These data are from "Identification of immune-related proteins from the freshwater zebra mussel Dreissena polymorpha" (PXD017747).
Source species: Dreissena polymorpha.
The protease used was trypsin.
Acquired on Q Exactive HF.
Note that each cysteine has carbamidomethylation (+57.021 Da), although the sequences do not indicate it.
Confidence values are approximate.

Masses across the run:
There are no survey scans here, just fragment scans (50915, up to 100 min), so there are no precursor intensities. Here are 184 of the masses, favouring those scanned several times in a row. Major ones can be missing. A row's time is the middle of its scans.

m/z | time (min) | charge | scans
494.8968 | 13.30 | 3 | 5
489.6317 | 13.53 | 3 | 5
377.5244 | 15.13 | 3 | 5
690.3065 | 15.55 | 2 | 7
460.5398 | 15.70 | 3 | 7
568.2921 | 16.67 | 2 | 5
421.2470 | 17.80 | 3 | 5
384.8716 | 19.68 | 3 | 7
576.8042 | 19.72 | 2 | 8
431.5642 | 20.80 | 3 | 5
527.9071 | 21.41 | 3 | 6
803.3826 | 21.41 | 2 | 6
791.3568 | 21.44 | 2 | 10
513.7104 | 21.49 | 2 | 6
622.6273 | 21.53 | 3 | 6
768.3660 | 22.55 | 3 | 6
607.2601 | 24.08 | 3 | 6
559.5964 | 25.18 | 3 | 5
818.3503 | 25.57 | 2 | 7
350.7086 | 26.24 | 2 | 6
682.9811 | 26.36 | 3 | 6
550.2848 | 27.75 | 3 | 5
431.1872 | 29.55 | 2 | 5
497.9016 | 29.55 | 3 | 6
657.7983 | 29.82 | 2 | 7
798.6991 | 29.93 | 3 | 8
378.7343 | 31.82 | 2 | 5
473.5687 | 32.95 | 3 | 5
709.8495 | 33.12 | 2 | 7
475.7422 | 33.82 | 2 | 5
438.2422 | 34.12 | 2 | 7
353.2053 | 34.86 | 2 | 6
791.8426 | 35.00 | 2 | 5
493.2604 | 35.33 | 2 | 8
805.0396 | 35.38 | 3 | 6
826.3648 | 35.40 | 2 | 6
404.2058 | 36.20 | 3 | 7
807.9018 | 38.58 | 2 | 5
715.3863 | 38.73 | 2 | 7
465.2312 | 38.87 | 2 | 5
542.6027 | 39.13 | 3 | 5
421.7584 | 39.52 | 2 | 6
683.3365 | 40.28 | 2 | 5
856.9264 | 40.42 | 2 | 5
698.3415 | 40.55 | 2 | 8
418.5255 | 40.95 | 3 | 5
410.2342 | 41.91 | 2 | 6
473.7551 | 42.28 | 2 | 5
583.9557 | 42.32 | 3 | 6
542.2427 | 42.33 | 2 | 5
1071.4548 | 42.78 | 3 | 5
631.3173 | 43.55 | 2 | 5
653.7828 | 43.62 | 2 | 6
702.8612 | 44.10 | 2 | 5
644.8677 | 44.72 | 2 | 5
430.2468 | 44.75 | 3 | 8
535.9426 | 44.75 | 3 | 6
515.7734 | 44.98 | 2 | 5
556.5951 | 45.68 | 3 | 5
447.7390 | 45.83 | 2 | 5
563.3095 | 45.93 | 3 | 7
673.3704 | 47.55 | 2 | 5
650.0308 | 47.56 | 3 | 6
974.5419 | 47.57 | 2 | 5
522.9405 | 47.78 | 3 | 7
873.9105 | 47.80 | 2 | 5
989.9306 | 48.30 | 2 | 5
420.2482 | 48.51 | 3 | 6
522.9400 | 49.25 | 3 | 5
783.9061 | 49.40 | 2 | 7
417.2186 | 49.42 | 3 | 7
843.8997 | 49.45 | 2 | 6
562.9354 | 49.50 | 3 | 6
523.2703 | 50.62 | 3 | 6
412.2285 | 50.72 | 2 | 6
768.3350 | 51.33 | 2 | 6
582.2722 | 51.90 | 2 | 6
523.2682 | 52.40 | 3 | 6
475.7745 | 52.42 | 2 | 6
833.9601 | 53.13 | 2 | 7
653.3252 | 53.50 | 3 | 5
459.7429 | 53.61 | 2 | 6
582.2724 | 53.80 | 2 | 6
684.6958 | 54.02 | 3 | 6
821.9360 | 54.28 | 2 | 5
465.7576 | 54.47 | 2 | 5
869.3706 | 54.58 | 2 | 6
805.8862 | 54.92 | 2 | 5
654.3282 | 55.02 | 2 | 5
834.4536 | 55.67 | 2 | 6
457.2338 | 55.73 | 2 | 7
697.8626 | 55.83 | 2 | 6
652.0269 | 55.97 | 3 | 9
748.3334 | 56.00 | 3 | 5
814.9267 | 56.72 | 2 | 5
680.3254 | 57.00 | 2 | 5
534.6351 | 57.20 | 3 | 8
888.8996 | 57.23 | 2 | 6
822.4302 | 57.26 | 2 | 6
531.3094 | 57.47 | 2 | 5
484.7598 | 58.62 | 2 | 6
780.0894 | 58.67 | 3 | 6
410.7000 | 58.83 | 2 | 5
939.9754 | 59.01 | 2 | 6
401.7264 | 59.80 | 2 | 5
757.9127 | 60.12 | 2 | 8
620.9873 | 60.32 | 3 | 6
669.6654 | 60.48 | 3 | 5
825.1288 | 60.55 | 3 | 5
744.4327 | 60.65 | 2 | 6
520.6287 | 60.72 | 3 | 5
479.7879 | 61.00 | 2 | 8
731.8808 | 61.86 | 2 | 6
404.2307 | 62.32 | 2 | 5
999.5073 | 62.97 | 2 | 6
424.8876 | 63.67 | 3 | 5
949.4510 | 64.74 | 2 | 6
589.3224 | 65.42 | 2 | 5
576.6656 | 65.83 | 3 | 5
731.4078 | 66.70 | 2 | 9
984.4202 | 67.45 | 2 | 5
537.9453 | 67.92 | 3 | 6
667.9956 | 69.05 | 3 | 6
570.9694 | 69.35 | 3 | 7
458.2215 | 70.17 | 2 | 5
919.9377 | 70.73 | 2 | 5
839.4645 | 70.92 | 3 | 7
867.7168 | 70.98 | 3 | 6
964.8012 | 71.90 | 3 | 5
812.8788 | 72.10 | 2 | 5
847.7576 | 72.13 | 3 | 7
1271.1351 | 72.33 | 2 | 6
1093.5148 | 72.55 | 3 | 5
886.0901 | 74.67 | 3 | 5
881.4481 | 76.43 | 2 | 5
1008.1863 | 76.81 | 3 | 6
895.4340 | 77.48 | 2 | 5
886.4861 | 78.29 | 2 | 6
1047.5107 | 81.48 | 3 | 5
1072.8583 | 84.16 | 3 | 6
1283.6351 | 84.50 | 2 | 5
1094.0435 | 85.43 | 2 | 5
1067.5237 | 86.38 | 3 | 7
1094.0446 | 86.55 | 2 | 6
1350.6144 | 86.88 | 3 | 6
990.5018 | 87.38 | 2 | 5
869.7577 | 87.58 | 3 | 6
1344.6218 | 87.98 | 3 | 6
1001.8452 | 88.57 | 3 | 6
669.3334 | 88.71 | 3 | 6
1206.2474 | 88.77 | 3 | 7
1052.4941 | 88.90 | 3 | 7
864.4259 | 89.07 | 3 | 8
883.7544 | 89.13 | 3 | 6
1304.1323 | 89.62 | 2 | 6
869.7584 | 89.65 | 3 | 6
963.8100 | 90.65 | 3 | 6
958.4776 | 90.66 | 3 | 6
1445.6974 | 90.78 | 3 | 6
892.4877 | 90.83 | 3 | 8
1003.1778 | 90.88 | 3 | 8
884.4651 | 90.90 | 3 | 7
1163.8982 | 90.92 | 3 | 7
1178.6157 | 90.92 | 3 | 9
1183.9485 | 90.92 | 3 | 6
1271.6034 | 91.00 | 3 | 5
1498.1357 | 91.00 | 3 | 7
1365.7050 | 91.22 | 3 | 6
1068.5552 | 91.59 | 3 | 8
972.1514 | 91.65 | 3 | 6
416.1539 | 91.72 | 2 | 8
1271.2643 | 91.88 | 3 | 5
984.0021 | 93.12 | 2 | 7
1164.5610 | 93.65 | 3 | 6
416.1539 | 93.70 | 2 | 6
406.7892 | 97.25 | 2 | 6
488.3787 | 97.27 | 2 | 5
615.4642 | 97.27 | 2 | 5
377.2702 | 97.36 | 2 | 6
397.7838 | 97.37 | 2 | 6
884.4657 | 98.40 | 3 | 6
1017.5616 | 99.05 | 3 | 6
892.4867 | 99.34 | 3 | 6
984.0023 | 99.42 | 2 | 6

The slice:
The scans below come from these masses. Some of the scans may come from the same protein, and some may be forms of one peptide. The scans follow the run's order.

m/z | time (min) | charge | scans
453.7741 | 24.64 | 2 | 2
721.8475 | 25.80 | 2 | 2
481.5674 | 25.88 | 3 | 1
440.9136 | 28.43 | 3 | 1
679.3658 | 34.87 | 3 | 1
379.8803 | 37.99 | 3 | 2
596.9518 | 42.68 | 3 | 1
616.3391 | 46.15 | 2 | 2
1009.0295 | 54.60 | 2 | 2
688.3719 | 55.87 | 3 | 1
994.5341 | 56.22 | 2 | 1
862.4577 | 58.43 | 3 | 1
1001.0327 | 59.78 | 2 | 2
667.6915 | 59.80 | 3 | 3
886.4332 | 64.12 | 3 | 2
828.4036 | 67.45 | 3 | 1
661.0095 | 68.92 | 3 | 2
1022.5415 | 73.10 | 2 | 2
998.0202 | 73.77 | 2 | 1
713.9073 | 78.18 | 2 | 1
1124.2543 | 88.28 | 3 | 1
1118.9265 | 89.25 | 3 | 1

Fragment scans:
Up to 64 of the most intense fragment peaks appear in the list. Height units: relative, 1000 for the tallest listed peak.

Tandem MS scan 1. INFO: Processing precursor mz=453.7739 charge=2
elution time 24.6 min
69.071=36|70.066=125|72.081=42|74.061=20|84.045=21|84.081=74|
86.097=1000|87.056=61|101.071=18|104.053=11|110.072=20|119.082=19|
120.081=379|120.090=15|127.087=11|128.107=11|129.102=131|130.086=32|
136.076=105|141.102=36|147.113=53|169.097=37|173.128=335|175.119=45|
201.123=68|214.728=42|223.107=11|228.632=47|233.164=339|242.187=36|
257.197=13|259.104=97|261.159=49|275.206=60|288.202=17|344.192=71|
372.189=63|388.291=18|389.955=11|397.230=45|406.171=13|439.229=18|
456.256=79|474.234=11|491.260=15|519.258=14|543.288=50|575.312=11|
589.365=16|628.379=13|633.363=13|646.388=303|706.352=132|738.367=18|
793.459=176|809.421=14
Peptide call: (carb)-ASGFLLKK
Estimated probability: 65%
Protein: Phosphoglycerate kinase (DPMN_103136, A0A9D4H9A4), if the peptide is right
Peaks accounted for: imm(L/I) at 86.097; imm(F) at 120.081; y_1-H2O at 129.102; b_3 at 259.104; imm(K-NH3) at 84.081; a_1 at 87.056; y_2 at 275.206; y_1 at 147.113; y_1-NH3 at 130.086; y_3 at 388.291; a_5 at 491.260; b_5 at 519.258; b_4 at 406.171; y_2-H2O at 257.197

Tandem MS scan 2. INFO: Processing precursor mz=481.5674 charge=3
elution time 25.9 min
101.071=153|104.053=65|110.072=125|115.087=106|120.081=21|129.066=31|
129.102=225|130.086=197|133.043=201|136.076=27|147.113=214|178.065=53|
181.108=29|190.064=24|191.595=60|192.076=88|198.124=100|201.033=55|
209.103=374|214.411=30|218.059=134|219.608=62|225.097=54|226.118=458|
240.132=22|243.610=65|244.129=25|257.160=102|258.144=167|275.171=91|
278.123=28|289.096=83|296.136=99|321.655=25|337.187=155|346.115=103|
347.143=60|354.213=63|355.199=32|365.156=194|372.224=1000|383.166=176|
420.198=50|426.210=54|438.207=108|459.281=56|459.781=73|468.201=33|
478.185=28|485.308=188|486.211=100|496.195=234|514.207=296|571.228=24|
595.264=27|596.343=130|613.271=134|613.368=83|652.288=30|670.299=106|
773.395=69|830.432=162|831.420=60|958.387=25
Peptide call: AHSSMVGCQLPQK
Estimated probability: 99%
Protein: Phosphoglycerate kinase (DPMN_103136, A0A9D4H9A4)
Peaks accounted for: y_3 at 372.224; internal-PQ at 226.118; b_2 at 209.103; b_5 at 514.207; b_5-H2O at 496.195; y_1-H2O at 129.102; y_1 at 147.113; imm(C(cam)) at 133.043; y_1-NH3 at 130.086; b_4-H2O at 365.156; y_4 at 485.308; b_4 at 383.166; y_2-NH3 at 258.144; imm(Q) at 101.071; b_6 at 613.271; internal-GC at 218.059; y_5-NH3 at 596.343; imm(H) at 110.072; b_7 at 670.299; internal-GCQ at 346.115; y_2-H2O at 257.160; internal-PQ-CO at 198.124; a_5 at 486.211; b_3 at 296.136; y_2 at 275.171; y_5 at 613.368; internal-CQ at 289.096; y_6 at 773.395; imm(M) at 104.053; y_3-H2O at 354.213; internal-HS at 225.097; y_3-NH3 at 355.199; b_7-H2O at 652.288; a_2 at 181.108; b_3-H2O at 278.123; b_6-H2O at 595.264; b_9 at 958.387; internal-GC-CO at 190.064

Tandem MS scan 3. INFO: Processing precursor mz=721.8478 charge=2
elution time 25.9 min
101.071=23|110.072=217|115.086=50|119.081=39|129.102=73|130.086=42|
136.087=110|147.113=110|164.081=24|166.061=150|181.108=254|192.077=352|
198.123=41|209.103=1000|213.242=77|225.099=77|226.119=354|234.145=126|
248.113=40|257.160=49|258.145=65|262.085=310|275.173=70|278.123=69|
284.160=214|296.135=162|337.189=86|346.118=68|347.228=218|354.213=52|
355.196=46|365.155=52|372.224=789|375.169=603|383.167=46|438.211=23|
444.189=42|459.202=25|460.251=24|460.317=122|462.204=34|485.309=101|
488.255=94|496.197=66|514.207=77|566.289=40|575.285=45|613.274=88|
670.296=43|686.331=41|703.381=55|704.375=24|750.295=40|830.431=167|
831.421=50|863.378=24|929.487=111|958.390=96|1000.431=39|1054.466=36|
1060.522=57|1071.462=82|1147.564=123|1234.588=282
The same neutral mass as scan 2, at another charge and at about the same time. The peaks in common include scan 2's b_5, b_6, b_7, b_9, y_1, y_2, y_3 and y_4.
Peptide call: AHSSMVGCQLPQK
Estimated probability: 99%
Protein: Phosphoglycerate kinase (DPMN_103136, A0A9D4H9A4)
Peaks accounted for: b_2 at 209.103; y_3 at 372.224; internal-SMVG at 375.169; internal-PQ at 226.119; y_11 at 1234.588; a_2 at 181.108; imm(H) at 110.072; b_3 at 296.135; y_10 at 1147.564; y_8 at 929.487; y_1 at 147.113; y_4 at 485.309; b_9 at 958.390; b_6 at 613.274; b_10 at 1071.462; b_5 at 514.207; internal-HS at 225.099; y_1-H2O at 129.102; y_2 at 275.173; b_3-H2O at 278.123; internal-GCQ at 346.118; b_5-H2O at 496.197; y_2-NH3 at 258.145; y_9 at 1060.522; b_4-H2O at 365.155; y_3-H2O at 354.213; y_2-H2O at 257.160; y_3-NH3 at 355.196; b_4 at 383.167; b_7 at 670.296; y_1-NH3 at 130.086; internal-PQ-CO at 198.123; y_12 2+ at 686.331; internal-GCQL at 459.202; imm(Q) at 101.071

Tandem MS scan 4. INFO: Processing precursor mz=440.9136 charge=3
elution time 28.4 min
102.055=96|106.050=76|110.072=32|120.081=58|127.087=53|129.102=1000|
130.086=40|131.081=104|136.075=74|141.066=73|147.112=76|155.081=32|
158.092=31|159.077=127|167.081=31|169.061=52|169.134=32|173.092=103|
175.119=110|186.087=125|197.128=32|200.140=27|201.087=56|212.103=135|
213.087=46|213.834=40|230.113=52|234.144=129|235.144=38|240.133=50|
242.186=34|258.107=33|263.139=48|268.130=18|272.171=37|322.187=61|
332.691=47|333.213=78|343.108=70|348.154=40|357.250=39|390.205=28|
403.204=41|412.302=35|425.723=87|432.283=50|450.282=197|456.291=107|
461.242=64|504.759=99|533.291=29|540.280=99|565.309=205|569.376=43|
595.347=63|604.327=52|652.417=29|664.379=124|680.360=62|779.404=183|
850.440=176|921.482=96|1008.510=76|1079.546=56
Peptide call: IKASAADVDKFR
Estimated probability: 99%
Protein: Phosphoglycerate kinase (DPMN_103136, A0A9D4H9A4)
Peaks accounted for: y_4 at 565.309; y_3 at 450.282; y_6 at 779.404; y_7 at 850.440; internal-ASA-H2O at 212.103; y_5 at 664.379; y_1 at 175.119; y_9 2+ at 504.759; y_10 2+ at 540.280; y_8 at 921.482; y_7 2+ at 425.723; y_9 at 1008.510; y_8 2+ at 461.242; y_2 at 322.187; imm(F) at 120.081; y_10 at 1079.546; y_11 2+ at 604.327; internal-ASA at 230.113; y_5 2+ at 332.691; b_2 at 242.186; internal-AAD at 258.107; y_1-NH3 at 158.092; y_6 2+ at 390.205

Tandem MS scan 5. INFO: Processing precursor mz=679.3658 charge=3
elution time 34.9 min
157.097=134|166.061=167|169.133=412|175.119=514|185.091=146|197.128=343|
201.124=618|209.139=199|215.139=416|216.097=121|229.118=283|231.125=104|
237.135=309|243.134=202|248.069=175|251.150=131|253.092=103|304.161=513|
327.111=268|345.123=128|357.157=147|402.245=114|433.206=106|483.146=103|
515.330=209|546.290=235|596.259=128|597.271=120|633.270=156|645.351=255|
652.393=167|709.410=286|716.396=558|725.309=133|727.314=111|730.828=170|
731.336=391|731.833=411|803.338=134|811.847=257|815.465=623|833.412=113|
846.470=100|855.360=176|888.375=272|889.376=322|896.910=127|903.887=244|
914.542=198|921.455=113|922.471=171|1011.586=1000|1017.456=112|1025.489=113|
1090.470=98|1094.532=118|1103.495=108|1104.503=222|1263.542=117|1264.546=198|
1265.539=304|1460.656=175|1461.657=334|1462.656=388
Peptide call: KQDKYSM(ox)KPVVAVLEER
Estimated probability: 99%
Protein: Phosphoglycerate kinase (DPMN_103136, A0A9D4H9A4)
Peaks accounted for: y_9 at 1011.586; y_7 at 815.465; y_6 at 716.396; y_1 at 175.119; y_2 at 304.161; y_5 at 645.351; y_4 at 546.290; y_8 at 914.542; b_7-CH4SO at 833.412; y_3 at 433.206

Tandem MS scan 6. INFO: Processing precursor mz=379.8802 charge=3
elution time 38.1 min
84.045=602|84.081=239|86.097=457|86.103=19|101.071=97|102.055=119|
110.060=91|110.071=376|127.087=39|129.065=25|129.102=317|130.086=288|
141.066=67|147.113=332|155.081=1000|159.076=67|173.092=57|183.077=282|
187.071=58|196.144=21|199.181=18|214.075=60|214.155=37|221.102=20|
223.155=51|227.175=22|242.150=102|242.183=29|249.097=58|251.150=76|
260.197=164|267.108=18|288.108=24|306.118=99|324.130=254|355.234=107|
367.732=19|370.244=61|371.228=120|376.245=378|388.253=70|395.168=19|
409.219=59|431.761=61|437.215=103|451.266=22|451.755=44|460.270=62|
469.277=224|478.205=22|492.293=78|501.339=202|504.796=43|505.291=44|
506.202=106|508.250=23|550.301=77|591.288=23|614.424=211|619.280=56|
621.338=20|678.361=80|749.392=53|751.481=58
Peptide call: EAGEHLLQIK
Estimated probability: 99%
Protein: Filamin-A (DPMN_032751, A0A9D4RKE0)
Peaks accounted for: imm(E-H2O) at 84.045; imm(L/I) at 86.097; y_6 2+ at 376.245; imm(H) at 110.071; y_1 at 147.113; y_1-H2O at 129.102; y_1-NH3 at 130.086; b_2-H2O at 183.077; internal-GEH at 324.130; imm(K-NH3) at 84.081; y_8 2+ at 469.277; y_5 at 614.424; y_4 at 501.339; y_2 at 260.197; y_3-NH3 at 371.228; a_1 at 102.055; internal-LLQ at 355.234; b_5-H2O at 506.202; internal-GEHL at 437.215; internal-LQ at 242.150; internal-GEH-H2O at 306.118; imm(Q) at 101.071; internal-HLLQ at 492.293; internal-HL at 251.150; y_3 at 388.253; internal-GE-CO at 159.076; y_8-H2O 2+ at 460.270; y_7-H2O 2+ at 431.761; y_3-H2O at 370.244; internal-GE at 187.071; y_6 at 751.481; internal-EH-H2O at 249.097; a_2 at 173.092; b_6-H2O at 619.280; internal-HL-CO at 223.155; y_9 2+ at 504.796; internal-LQ-CO at 214.155; internal-AG at 129.065; internal-LL at 227.175; y_6-NH3 2+ at 367.732; internal-AGEH at 395.168; internal-LL-CO at 199.181; internal-EH at 267.108

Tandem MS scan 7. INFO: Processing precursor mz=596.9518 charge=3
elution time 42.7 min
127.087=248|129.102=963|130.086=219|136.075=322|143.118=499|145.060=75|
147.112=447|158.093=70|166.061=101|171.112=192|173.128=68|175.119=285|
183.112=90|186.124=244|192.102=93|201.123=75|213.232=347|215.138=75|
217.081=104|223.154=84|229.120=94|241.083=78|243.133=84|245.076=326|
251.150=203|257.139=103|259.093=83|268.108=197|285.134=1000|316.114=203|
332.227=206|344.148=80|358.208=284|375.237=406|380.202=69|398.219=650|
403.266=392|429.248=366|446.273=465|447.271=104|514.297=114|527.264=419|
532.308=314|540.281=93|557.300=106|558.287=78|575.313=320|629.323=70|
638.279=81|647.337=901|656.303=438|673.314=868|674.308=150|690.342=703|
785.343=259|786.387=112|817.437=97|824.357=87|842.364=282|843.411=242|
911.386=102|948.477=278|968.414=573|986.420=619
Peptide call: FHLEEEGSGLDEAGK(carb)K
Estimated probability: 90%
Protein: Phosphoglycerate kinase (DPMN_103136, A0A9D4H9A4)
Peaks accounted for: b_2 at 285.134; y_1-H2O at 129.102; y_6-NH3 at 673.314; y_6 at 690.342; b_3 at 398.219; b_9 at 986.420; b_9-H2O at 968.414; internal-GL-CO at 143.118; y_4 at 446.273; y_1 at 147.112; b_5 at 656.303; b_4 at 527.264; y_3 at 375.237; y_4-NH3 at 429.248; internal-DE at 245.076; y_5 at 575.313; y_3-NH3 at 358.208; b_7 at 842.364; b_6 at 785.343; y_8-NH3 at 843.411; y_1-NH3 at 130.086; internal-HL at 251.150; internal-EEG at 316.114; internal-GL at 171.112; y_5-H2O at 557.300; internal-DE-CO at 217.081; a_2 at 257.139; b_8-H2O at 911.386; internal-LD at 229.120; b_7-H2O at 824.357; internal-LE at 243.133; internal-HL-CO at 223.154; internal-EE at 259.093; y_5-NH3 at 558.287; internal-EE-H2O at 241.083; internal-LD-CO at 201.123; internal-LE-CO at 215.138; internal-GS at 145.060; b_3-H2O at 380.202

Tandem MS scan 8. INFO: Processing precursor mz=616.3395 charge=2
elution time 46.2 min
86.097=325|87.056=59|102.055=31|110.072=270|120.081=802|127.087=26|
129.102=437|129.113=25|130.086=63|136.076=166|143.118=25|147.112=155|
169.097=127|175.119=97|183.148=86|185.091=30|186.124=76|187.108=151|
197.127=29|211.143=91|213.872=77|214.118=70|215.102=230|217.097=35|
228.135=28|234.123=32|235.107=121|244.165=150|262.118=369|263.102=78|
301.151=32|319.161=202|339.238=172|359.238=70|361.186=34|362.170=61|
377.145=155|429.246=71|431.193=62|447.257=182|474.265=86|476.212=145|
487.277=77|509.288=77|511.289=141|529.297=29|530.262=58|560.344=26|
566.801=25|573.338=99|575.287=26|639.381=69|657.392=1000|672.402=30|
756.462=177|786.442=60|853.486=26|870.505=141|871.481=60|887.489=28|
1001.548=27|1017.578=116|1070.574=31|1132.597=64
Peptide call: VDFNVPLKGDK
Estimated probability: 99%
Protein: Phosphoglycerate kinase (DPMN_103136, A0A9D4H9A4)
Peaks accounted for: y_6 at 657.392; imm(F) at 120.081; y_1-H2O at 129.102; internal-FN at 262.118; imm(L/I) at 86.097; b_2 at 215.102; y_3 at 319.161; y_4 at 447.257; y_7 at 756.462; internal-PLK at 339.238; y_1 at 147.112; internal-DFN at 377.145; a_2 at 187.108; b_4 at 476.212; internal-PLKGD at 511.289; y_8 at 870.505; internal-DF-CO at 235.107; y_9 at 1017.578; internal-PL at 211.143; internal-PL-CO at 183.148; internal-DF at 263.102; y_9 2+ at 509.288; internal-KG at 186.124; y_4-H2O at 429.246; internal-NV at 214.118; y_6-H2O at 639.381; y_10 at 1132.597; y_1-NH3 at 130.086; b_3 at 362.170; imm(N) at 87.056; internal-FNV at 361.186; y_3-H2O at 301.151; internal-FN-CO at 234.123; internal-VP at 197.127; y_8-NH3 at 853.486; b_5 at 575.287; y_5 at 560.344; y_10 2+ at 566.801

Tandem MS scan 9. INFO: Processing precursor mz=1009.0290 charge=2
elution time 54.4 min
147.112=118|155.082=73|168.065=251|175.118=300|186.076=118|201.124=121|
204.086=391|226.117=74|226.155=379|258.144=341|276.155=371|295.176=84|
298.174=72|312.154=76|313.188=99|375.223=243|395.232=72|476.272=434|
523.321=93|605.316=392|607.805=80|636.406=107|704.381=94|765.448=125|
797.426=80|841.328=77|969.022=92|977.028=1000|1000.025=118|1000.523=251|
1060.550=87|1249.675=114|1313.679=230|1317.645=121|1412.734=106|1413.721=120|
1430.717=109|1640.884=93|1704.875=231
Peptide call: KPSPILEQSSM(ox)VVETVEK
Estimated probability: 98%
Protein: Filamin-A (DPMN_032751, A0A9D4RKE0)
Peaks accounted for: parent-CH4SO 2+ at 977.028; y_4 at 476.272; y_5 at 605.316; b_2 at 226.155; y_2 at 276.155; y_2-H2O at 258.144; parent-NH3 2+ at 1000.523; y_3 at 375.223; y_15 at 1704.875; b_12 at 1313.679; b_7 at 765.448; y_12-CH4SO at 1317.645; internal-TV at 201.124; parent-H2O 2+ at 1000.025; y_1 at 147.112; b_12-CH4SO at 1249.675; b_6 at 636.406; b_13 at 1412.734; b_3 at 313.188; y_6 at 704.381; b_5 at 523.321; y_10-CH4SO at 1060.550; b_3-H2O at 295.176; b_11 2+ at 607.805; internal-SPI at 298.174

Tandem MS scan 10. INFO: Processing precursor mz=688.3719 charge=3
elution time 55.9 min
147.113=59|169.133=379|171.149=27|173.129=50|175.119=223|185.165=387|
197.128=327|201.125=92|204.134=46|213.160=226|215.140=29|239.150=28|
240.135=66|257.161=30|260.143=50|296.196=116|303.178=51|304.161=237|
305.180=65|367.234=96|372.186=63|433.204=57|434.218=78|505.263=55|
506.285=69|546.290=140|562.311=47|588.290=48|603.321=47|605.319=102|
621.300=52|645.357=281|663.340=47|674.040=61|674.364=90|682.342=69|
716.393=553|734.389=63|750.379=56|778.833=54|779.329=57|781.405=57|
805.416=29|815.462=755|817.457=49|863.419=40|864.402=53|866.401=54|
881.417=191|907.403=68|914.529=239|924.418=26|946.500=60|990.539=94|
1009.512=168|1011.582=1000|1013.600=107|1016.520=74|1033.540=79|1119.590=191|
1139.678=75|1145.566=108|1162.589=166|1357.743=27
Compared with scan 5, the neutral mass is about 27.02 Da heavier. The peaks in common include scan 5's y_2, y_3, y_4, y_5, y_6, y_7, y_8 and y_9.
Peptide call: KQDKYSMK(carb)PVVAVLEER
Estimated probability: 85%
Protein: Phosphoglycerate kinase (DPMN_103136, A0A9D4H9A4)
Peaks accounted for: y_9 at 1011.582; y_7 at 815.462; y_6 at 716.393; internal-VL-CO at 185.165; internal-PV-CO at 169.133; internal-PV at 197.128; y_5 at 645.357; y_8 at 914.529; y_2 at 304.161; internal-VL at 213.160; y_1 at 175.119; b_7 at 881.417; y_4 at 546.290; internal-PVV at 296.196; internal-PVVA at 367.234; b_11 2+ at 674.364; b_2-NH3 at 240.135; b_3 at 372.186; y_3 at 433.204; b_6 at 750.379; b_5 at 663.340; b_2 at 257.161; b_2-H2O at 239.150

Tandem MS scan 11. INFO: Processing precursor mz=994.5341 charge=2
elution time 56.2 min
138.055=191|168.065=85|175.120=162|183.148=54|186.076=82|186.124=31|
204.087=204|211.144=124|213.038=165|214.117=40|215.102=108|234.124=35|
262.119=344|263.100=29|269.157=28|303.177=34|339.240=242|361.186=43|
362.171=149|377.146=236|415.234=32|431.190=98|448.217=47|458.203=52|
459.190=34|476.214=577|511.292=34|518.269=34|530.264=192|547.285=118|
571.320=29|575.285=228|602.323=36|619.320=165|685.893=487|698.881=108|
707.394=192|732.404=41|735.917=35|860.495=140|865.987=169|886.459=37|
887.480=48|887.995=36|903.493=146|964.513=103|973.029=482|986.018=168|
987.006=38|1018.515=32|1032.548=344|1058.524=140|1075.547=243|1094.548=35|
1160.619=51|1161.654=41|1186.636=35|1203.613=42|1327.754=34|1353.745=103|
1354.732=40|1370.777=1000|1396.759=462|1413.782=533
Relative to scan 8, the neutral mass is about 756.39 Da heavier. Shared peaks include scan 8's b_2, b_3, b_4 and b_5. Moved by the same mass, divided by the ion's charge: scan 8's y_1 to 903.493 (y_7 here), y_3 to 1075.547 (y_9 here), y_6 to 1413.782 (y_12 here), y_9 2+ to 887.480 (y_15 2+ here).
Peptide call: VDFNVPLKGDK(carb)ITNTQR
Estimated probability: 70%
Also possible: VDFNVPLK(carb)GDKITNTQR 15%
Protein: Phosphoglycerate kinase (DPMN_103136, A0A9D4H9A4)
Peaks accounted for (first sequence): b_4 at 476.214; y_12 at 1413.782; y_12-NH3 at 1396.759; y_9 at 1075.547; internal-PLK at 339.240; internal-DFN at 377.146; b_5 at 575.285; y_12 2+ at 707.394; parent-NH3 2+ at 986.018; y_5 at 619.320; y_1 at 175.120; b_3 at 362.171; y_7 at 903.493; y_9-NH3 at 1058.524; a_5 at 547.285; y_12-NH3 2+ at 698.881; b_2 at 215.102; b_4-H2O at 458.203; y_15 2+ at 887.480; a_4 at 448.217; internal-FNV at 361.186; y_6 at 732.404; y_7-NH3 at 886.459; y_10 2+ at 602.323; y_10-NH3 at 1186.636; y_2 at 303.177; b_4-NH3 at 459.190; y_4 at 518.269; y_8 at 1018.515

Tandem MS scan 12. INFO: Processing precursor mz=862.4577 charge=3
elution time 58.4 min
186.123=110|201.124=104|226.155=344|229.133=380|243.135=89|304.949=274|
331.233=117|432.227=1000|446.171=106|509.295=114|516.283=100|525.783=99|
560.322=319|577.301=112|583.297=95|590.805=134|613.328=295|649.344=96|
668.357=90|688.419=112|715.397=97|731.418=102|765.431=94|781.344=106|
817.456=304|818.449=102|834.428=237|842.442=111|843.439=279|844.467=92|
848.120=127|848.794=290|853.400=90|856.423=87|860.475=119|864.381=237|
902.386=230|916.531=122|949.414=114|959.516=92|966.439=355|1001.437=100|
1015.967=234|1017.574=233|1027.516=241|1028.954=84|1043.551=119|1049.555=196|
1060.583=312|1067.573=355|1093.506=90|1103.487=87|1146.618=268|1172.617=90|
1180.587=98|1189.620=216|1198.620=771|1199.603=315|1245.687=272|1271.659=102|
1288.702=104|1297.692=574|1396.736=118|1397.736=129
Peptide call: KPSPILEQSSMVVETVEK(carb)KPGMK
Estimated probability: 25%
Protein: Filamin-A (DPMN_032751, A0A9D4RKE0), if the peptide is right
Peaks accounted for: y_4 at 432.227; b_11 at 1198.620; b_12 at 1297.692; b_10 at 1067.573; b_2 at 226.155; y_5 at 560.322; y_9 at 1060.583; y_7-NH3 at 843.439; y_10 at 1189.620; b_10-H2O at 1049.555; b_11-H2O 2+ at 590.805; b_13 M+1 at 1397.736; y_7 at 860.475; y_9-NH3 at 1043.551; b_13 at 1396.736; y_7-H2O at 842.442; y_11 at 1288.702; internal-TV at 201.124; y_6 at 731.418; y_11-NH3 at 1271.659; b_10-NH3 2+ at 525.783; b_11-H2O at 1180.587; b_12 2+ at 649.344; y_8 at 959.516; internal-PILEQS at 668.357; y_10-NH3 at 1172.617; internal-LE at 243.135

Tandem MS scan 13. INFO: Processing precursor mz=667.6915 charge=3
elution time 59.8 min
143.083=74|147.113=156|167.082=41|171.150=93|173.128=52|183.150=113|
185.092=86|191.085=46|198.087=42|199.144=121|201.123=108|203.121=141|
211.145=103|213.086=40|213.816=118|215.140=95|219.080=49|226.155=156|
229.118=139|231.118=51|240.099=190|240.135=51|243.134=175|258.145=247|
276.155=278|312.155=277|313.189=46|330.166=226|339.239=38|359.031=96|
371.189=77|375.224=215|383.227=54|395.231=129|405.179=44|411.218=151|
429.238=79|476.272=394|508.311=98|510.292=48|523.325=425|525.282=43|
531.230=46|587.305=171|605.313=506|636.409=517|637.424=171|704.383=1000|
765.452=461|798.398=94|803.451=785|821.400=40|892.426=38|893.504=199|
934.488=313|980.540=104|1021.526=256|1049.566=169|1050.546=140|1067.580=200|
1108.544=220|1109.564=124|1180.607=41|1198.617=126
Relative to scan 9, this peptide measures about 15.99 Da lighter. Recurring here: scan 9's b_6, b_7, y_1, y_2, y_3, y_4, y_5 and y_6.
Peptide call: KPSPILEQSSMVVETVEK
Estimated probability: 99%
Protein: Filamin-A (DPMN_032751, A0A9D4RKE0)
Peaks accounted for: y_6 at 704.383; y_7 at 803.451; b_6 at 636.409; y_5 at 605.313; b_7 at 765.452; b_5 at 523.325; y_4 at 476.272; y_8 at 934.488; y_2 at 276.155; internal-VET-H2O at 312.155; y_9 at 1021.526; y_2-H2O at 258.145; internal-VET at 330.166; y_10 at 1108.544; y_3 at 375.224; b_10 at 1067.580; b_8 at 893.504; internal-LE at 243.134; y_5-H2O at 587.305; b_10-H2O at 1049.566; y_1 at 147.113; b_2 at 226.155; internal-MV-CO at 203.121; b_10-NH3 at 1050.546; internal-VE at 229.118; internal-PSPI at 395.231; b_11 at 1198.617; internal-VV at 199.144; internal-PI-CO at 183.150; internal-TV at 201.123; b_9 at 980.540; internal-PI at 211.145; internal-PSPIL at 508.311; internal-LE-CO at 215.140; internal-VV-CO at 171.150; internal-PS at 185.092; b_7 2+ at 383.227; internal-TV-CO at 173.128; internal-MV at 231.118; internal-SM at 219.080; internal-SM-CO at 191.085; b_3 at 313.189; internal-SSMV at 405.179; b_10-H2O 2+ at 525.282; internal-PS-H2O at 167.082; b_11-H2O at 1180.607

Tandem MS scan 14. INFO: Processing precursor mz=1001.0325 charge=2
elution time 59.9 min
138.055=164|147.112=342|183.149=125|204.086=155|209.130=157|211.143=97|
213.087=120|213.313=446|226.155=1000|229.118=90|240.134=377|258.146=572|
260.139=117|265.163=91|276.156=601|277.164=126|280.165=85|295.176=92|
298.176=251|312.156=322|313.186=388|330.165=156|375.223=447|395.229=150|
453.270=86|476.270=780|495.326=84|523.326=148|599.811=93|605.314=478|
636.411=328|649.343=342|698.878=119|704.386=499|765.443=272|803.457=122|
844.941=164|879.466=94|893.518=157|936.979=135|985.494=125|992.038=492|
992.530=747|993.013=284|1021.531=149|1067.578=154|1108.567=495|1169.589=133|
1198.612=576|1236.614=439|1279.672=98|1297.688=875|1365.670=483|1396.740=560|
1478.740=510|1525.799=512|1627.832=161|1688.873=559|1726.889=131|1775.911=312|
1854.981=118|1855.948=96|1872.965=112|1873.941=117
The same neutral mass as scan 13, at another charge and at about the same time. Recurring here: that scan's y_2, y_3, y_4, y_5, y_6, y_7, y_9 and y_10.
Peptide call: KPSPILEQSSMVVETVEK
Estimated probability: 99%
Protein: Filamin-A (DPMN_032751, A0A9D4RKE0)
Peaks accounted for: b_2 at 226.155; b_12 at 1297.688; y_4 at 476.270; parent-NH3 2+ at 992.530; y_2 at 276.156; b_11 at 1198.612; y_2-H2O at 258.146; b_13 at 1396.740; y_15 at 1688.873; b_14 at 1525.799; y_13 at 1478.740; y_6 at 704.386; y_10 at 1108.567; parent-H2O 2+ at 992.038; y_12 at 1365.670; y_5 at 605.314; y_3 at 375.223; y_11 at 1236.614; b_3 at 313.186; b_12 2+ at 649.343; y_1 at 147.112; b_6 at 636.411; internal-VET-H2O at 312.156; y_16 at 1775.911; b_7 at 765.443; internal-SPI at 298.176; y_15 2+ at 844.941; b_2-NH3 at 209.130; b_8 at 893.518; internal-VET at 330.165; b_10 at 1067.578; internal-PSPI at 395.229; y_9 at 1021.531; b_5 at 523.326; y_17 2+ at 936.979; internal-PI-CO at 183.149; y_7 at 803.457; b_13 2+ at 698.878; b_17 at 1854.981; y_17 at 1872.965; b_12-H2O at 1279.672; internal-PI at 211.143; y_17-NH3 at 1855.948; y_16-H2O 2+ at 879.466; b_11 2+ at 599.811; b_3-H2O at 295.176; internal-VE at 229.118; internal-PILE at 453.270; internal-SPI-H2O at 280.165; a_5 at 495.326

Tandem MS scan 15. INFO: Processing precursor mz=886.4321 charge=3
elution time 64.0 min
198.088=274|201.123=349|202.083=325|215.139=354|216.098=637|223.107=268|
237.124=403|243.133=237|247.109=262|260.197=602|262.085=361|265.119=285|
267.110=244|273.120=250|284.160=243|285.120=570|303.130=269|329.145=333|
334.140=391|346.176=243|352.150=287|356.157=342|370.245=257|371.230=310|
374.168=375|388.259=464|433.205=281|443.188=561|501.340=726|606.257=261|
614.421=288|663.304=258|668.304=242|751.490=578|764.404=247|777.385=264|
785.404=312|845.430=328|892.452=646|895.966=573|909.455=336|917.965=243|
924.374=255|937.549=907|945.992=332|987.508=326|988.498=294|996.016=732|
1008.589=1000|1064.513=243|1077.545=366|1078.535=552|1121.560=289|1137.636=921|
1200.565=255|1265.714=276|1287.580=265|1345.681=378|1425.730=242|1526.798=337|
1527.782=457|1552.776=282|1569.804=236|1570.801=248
Peptide call: not identified

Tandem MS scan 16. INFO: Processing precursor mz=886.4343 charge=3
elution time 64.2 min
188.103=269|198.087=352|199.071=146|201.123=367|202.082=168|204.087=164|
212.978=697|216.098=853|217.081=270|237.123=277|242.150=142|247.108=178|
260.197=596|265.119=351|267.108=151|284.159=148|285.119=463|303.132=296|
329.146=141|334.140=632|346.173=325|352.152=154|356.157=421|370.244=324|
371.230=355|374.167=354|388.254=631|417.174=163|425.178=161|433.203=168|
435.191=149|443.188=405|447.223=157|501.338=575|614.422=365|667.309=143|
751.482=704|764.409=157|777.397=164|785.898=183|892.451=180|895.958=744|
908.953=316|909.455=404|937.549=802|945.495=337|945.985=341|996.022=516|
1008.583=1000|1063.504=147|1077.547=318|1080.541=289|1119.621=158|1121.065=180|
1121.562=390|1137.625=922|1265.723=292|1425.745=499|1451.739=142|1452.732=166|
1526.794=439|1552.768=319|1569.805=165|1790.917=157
Peptide call: no reliable match

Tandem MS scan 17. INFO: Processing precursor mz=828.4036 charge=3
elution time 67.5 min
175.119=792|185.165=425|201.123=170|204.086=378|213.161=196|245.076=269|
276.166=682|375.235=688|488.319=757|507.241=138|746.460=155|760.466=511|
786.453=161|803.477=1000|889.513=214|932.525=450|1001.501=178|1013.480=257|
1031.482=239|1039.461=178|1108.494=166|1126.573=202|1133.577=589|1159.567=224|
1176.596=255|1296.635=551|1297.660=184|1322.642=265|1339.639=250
Peptide call: VLNGM(ox)EIGNSLYDEEGSK(carb)IVTR
Estimated probability: 90%
Protein: Phosphoglycerate kinase (DPMN_103136, A0A9D4H9A4)
Peaks accounted for: y_7 at 803.477; y_1 at 175.119; y_4 at 488.319; y_3 at 375.235; y_2 at 276.166; y_8 at 932.525; a_2 at 185.165; internal-DE at 245.076; y_11-NH3 at 1322.642; b_10-H2O at 1013.480; y_10 at 1176.596; y_11 at 1339.639; b_10 at 1031.482; y_10-NH3 at 1159.567; b_11-H2O at 1126.573; b_2 at 213.161; internal-SL at 201.123; y_7-NH3 at 786.453; y_6 at 746.460

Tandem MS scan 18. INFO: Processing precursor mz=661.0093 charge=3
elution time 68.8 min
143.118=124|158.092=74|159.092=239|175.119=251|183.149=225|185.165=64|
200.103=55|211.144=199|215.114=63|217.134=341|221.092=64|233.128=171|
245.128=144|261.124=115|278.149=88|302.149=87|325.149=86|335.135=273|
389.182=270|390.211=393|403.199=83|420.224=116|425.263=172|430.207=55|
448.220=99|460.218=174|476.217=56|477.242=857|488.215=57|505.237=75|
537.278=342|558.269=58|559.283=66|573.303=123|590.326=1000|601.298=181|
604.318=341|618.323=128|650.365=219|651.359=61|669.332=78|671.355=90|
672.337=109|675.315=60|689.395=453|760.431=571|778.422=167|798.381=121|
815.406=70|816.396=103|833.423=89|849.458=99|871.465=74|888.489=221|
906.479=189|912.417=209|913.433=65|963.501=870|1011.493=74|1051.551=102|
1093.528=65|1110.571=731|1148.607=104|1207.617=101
Peptide call: YGNIGIAGSPYQAVISGTGR
Estimated probability: 99%
Protein: Filamin-A (DPMN_032751, A0A9D4RKE0)
Peaks accounted for: y_6 at 590.326; y_5 at 477.242; y_8 at 760.431; y_7 at 689.395; y_4 at 390.211; b_3 at 335.135; internal-PYQ at 389.182; y_1 at 175.119; y_9 at 888.489; b_6-NH3 at 601.298; y_5-NH3 at 460.218; internal-PY-CO at 233.128; b_6 at 618.323; y_6-NH3 at 573.303; a_4 at 420.224; internal-PY at 261.124; b_7-NH3 at 672.337; y_11 at 1148.607; b_9-NH3 at 816.396; y_10 at 1051.551; b_4 at 448.220; b_7-H2O at 671.355; b_9 at 833.423; b_5 at 505.237; y_9-NH3 at 871.465; y_1-NH3 at 158.092; b_9-H2O at 815.406; b_11 at 1093.528; b_10-NH3 at 913.433; b_2 at 221.092; y_2-NH3 at 215.114; b_5-NH3 at 488.215; internal-SPYQ at 476.217; b_4-H2O at 430.207; internal-QA at 200.103

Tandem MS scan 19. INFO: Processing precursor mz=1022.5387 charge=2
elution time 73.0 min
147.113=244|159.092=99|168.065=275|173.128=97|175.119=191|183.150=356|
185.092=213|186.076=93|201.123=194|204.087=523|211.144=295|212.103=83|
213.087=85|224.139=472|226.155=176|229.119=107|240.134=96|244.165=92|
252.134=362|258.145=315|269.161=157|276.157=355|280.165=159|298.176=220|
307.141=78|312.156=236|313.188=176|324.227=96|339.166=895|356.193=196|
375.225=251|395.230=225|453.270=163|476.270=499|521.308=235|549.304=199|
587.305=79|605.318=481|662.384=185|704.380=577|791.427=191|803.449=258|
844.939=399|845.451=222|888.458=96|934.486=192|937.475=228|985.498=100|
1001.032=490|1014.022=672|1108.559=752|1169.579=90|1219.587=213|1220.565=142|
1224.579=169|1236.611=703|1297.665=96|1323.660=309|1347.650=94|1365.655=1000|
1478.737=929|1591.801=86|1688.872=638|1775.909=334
Against scan 13, the neutral mass is about 43.01 Da heavier. Recurring here: that scan's y_2, y_3, y_4, y_5, y_6, y_7, y_8 and y_10. Moved by the same mass: that scan's b_2 to 269.161, b_3 to 356.193.
Peptide call: K(carb)PSPILEQSSMVVETVEK
Estimated probability: 90%
Protein: Filamin-A (DPMN_032751, A0A9D4RKE0)
Peaks accounted for: y_12 at 1365.655; y_13 at 1478.737; b_3-NH3 at 339.166; y_10 at 1108.559; y_11 at 1236.611; parent-NH3 2+ at 1014.022; y_15 at 1688.872; y_6 at 704.380; y_4 at 476.270; y_5 at 605.318; y_15 2+ at 844.939; b_2-NH3 at 252.134; internal-PI-CO at 183.150; y_2 at 276.157; y_16 at 1775.909; y_2-H2O at 258.145; b_12-NH3 at 1323.660; internal-PI at 211.144; y_7 at 803.449; y_3 at 375.225; y_1 at 147.113; internal-PSPI at 395.230; internal-SPI at 298.176; internal-PS at 185.092; y_11-NH3 at 1219.587; b_5-NH3 at 549.304; b_3 at 356.193; internal-TV at 201.123; y_8 at 934.486; b_7-NH3 at 791.427; b_6-NH3 at 662.384; b_11-NH3 at 1224.579; internal-PILE at 453.270; internal-SPI-H2O at 280.165; b_2 at 269.161; internal-VE at 229.119; internal-TV-CO at 173.128; internal-PIL at 324.227; y_16 2+ at 888.458; y_12-H2O at 1347.650; y_5-H2O at 587.305

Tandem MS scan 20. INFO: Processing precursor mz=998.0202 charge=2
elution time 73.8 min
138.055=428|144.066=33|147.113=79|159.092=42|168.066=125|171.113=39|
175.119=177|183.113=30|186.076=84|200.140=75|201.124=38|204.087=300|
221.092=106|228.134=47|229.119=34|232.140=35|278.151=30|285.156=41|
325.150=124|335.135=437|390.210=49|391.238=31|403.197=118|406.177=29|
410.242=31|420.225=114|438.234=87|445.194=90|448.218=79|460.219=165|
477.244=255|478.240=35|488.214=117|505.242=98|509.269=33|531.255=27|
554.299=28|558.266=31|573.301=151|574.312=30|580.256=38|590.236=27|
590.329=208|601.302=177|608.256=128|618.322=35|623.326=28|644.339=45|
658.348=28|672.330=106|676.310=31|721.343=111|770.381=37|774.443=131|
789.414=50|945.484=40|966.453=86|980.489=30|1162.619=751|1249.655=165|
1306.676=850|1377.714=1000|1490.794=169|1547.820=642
Peptide call: no confident match

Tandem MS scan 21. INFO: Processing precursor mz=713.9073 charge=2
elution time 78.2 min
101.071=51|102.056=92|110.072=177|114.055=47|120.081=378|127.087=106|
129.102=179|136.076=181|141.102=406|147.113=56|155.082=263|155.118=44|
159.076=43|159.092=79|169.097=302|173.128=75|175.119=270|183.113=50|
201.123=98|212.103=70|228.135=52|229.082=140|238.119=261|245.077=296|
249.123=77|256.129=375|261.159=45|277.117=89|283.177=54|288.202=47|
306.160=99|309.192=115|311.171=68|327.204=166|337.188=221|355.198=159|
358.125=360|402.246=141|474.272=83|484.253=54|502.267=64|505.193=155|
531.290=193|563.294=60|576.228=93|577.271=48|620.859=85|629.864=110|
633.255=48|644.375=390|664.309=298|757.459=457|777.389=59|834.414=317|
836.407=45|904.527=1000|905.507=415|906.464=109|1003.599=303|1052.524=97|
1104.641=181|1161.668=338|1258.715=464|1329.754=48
Peptide call: PAPGTVFLLENLR
Estimated probability: 99%
Protein: Phosphoglycerate kinase (DPMN_103136, A0A9D4H9A4)
Peaks accounted for: y_7 at 904.527; y_11 at 1258.715; y_6 at 757.459; a_2 at 141.102; y_5 at 644.375; imm(F) at 120.081; internal-PGT at 256.129; y_10 at 1161.668; y_8 at 1003.599; b_2 at 169.097; y_1 at 175.119; internal-PG at 155.082; internal-PGT-H2O at 238.119; y_4 at 531.290; y_9 at 1104.641; internal-PGTV at 355.198; y_3 at 402.246; y_11 2+ at 629.864; internal-PG-CO at 127.087; internal-TV at 201.123; imm(E) at 102.056; y_11-H2O 2+ at 620.859; internal-TV-CO at 173.128; internal-PGTVF at 502.267; internal-NL at 228.135; internal-TV-H2O at 183.113; y_12 at 1329.754; y_2 at 288.202; internal-FL at 261.159; internal-GT at 159.076

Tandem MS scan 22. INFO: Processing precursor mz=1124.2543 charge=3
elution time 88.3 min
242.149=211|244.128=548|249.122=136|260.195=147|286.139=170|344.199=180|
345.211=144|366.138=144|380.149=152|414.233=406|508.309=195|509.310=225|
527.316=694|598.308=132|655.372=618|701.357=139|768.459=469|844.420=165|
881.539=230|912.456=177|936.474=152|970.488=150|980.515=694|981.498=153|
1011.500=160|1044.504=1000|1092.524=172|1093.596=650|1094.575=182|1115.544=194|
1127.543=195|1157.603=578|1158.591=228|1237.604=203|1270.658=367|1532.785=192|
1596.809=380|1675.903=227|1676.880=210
Peptide call: VADKIQLIENM(ox)LDKVNEMIIGGGM(ox)AFTFLK
Estimated probability: 65%
Also possible: VADKIQLIENMLDKVNEM(ox)IIGGGM(ox)AFTFLK 25%
Protein: Phosphoglycerate kinase (DPMN_103136, A0A9D4H9A4)
Peaks accounted for (first sequence): y_10 at 1044.504; b_5 at 527.316; y_10-CH4SO at 980.515; y_11-CH4SO at 1093.596; b_6 at 655.372; y_11 at 1157.603; internal-DK at 244.128; b_7 at 768.459; b_4 at 414.233; y_12 at 1270.658; b_8 at 881.539; b_5-H2O at 509.310; internal-IQ at 242.149; y_4 at 508.309; y_20-NH3 2+ at 1115.544; y_8-H2O at 912.456; b_3 at 286.139; y_17 2+ at 936.474; y_2 at 260.195; y_13 2+ at 701.357; internal-FT at 249.122

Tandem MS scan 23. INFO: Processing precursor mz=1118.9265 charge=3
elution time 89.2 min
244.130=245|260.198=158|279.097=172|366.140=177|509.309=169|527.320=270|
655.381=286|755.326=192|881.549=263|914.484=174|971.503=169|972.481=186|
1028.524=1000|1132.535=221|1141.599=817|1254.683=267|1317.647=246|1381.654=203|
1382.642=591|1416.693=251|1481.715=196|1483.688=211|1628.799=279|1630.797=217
Peptide call: VADKIQLIENM(ox)LDKVNEMIIGGGMAFTFLK
Estimated probability: 75%
Also possible: VADKIQLIENMLDKVNEM(ox)IIGGGMAFTFLK 15%
Protein: Phosphoglycerate kinase (DPMN_103136, A0A9D4H9A4)
Peaks accounted for (first sequence): y_10 at 1028.524; y_11 at 1141.599; b_6 at 655.381; y_15 at 1628.799; b_5 at 527.320; y_12 at 1254.683; b_8 at 881.549; internal-DK at 244.130; y_8 at 914.484; y_9 at 971.503; b_5-H2O at 509.309; y_2 at 260.198

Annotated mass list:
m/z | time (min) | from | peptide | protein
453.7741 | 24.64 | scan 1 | (carb)-ASGFLLKK (uncertain) | Phosphoglycerate kinase (A0A9D4H9A4), if the peptide is right
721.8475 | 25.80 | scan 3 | AHSSMVGCQLPQK | Phosphoglycerate kinase (A0A9D4H9A4)
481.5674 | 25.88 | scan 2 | AHSSMVGCQLPQK | Phosphoglycerate kinase (A0A9D4H9A4)
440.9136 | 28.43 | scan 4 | IKASAADVDKFR | Phosphoglycerate kinase (A0A9D4H9A4)
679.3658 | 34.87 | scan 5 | KQDKYSM(ox)KPVVAVLEER | Phosphoglycerate kinase (A0A9D4H9A4)
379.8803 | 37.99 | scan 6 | EAGEHLLQIK | Filamin-A (A0A9D4RKE0)
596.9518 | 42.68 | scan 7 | FHLEEEGSGLDEAGK(carb)K | Phosphoglycerate kinase (A0A9D4H9A4)
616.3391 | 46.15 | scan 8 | VDFNVPLKGDK | Phosphoglycerate kinase (A0A9D4H9A4)
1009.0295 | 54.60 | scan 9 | KPSPILEQSSM(ox)VVETVEK | Filamin-A (A0A9D4RKE0)
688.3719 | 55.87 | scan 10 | KQDKYSMK(carb)PVVAVLEER | Phosphoglycerate kinase (A0A9D4H9A4)
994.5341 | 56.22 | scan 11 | VDFNVPLKGDK(carb)ITNTQR (site uncertain) | Phosphoglycerate kinase (A0A9D4H9A4)
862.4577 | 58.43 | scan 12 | KPSPILEQSSMVVETVEK(carb)KPGMK (only a guess) | Filamin-A (A0A9D4RKE0), if the peptide is right
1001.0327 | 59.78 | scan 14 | KPSPILEQSSMVVETVEK | Filamin-A (A0A9D4RKE0)
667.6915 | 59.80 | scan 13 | KPSPILEQSSMVVETVEK | Filamin-A (A0A9D4RKE0)
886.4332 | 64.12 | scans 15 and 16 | no label | -
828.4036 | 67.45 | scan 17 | VLNGM(ox)EIGNSLYDEEGSK(carb)IVTR | Phosphoglycerate kinase (A0A9D4H9A4)
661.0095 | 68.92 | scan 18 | YGNIGIAGSPYQAVISGTGR | Filamin-A (A0A9D4RKE0)
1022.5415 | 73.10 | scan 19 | K(carb)PSPILEQSSMVVETVEK | Filamin-A (A0A9D4RKE0)
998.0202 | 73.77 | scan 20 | no label | -
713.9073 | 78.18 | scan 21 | PAPGTVFLLENLR | Phosphoglycerate kinase (A0A9D4H9A4)
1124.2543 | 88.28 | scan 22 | VADKIQLIENM(ox)LDKVNEMIIGGGM(ox)AFTFLK (site uncertain) | Phosphoglycerate kinase (A0A9D4H9A4)
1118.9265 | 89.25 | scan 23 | VADKIQLIENM(ox)LDKVNEMIIGGGMAFTFLK (site uncertain) | Phosphoglycerate kinase (A0A9D4H9A4)

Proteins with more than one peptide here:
- Scans 2, 3, 4, 5, 7, 8, 10, 11, 17, 21, 22 and 23: 9 peptides of Phosphoglycerate kinase (DPMN_103136, A0A9D4H9A4). These scans cover residues 22-38, 70-86, 109-149, 170-182 and 215-266 of its 415 residues. Scan 1 may belong here too.
- Scans 6, 9, 13, 14, 18 and 19: 3 peptides of Filamin-A (DPMN_032751, A0A9D4RKE0). These scans cover residues 708-745 and 825-834 of its 916 residues. Scan 12 may belong here too.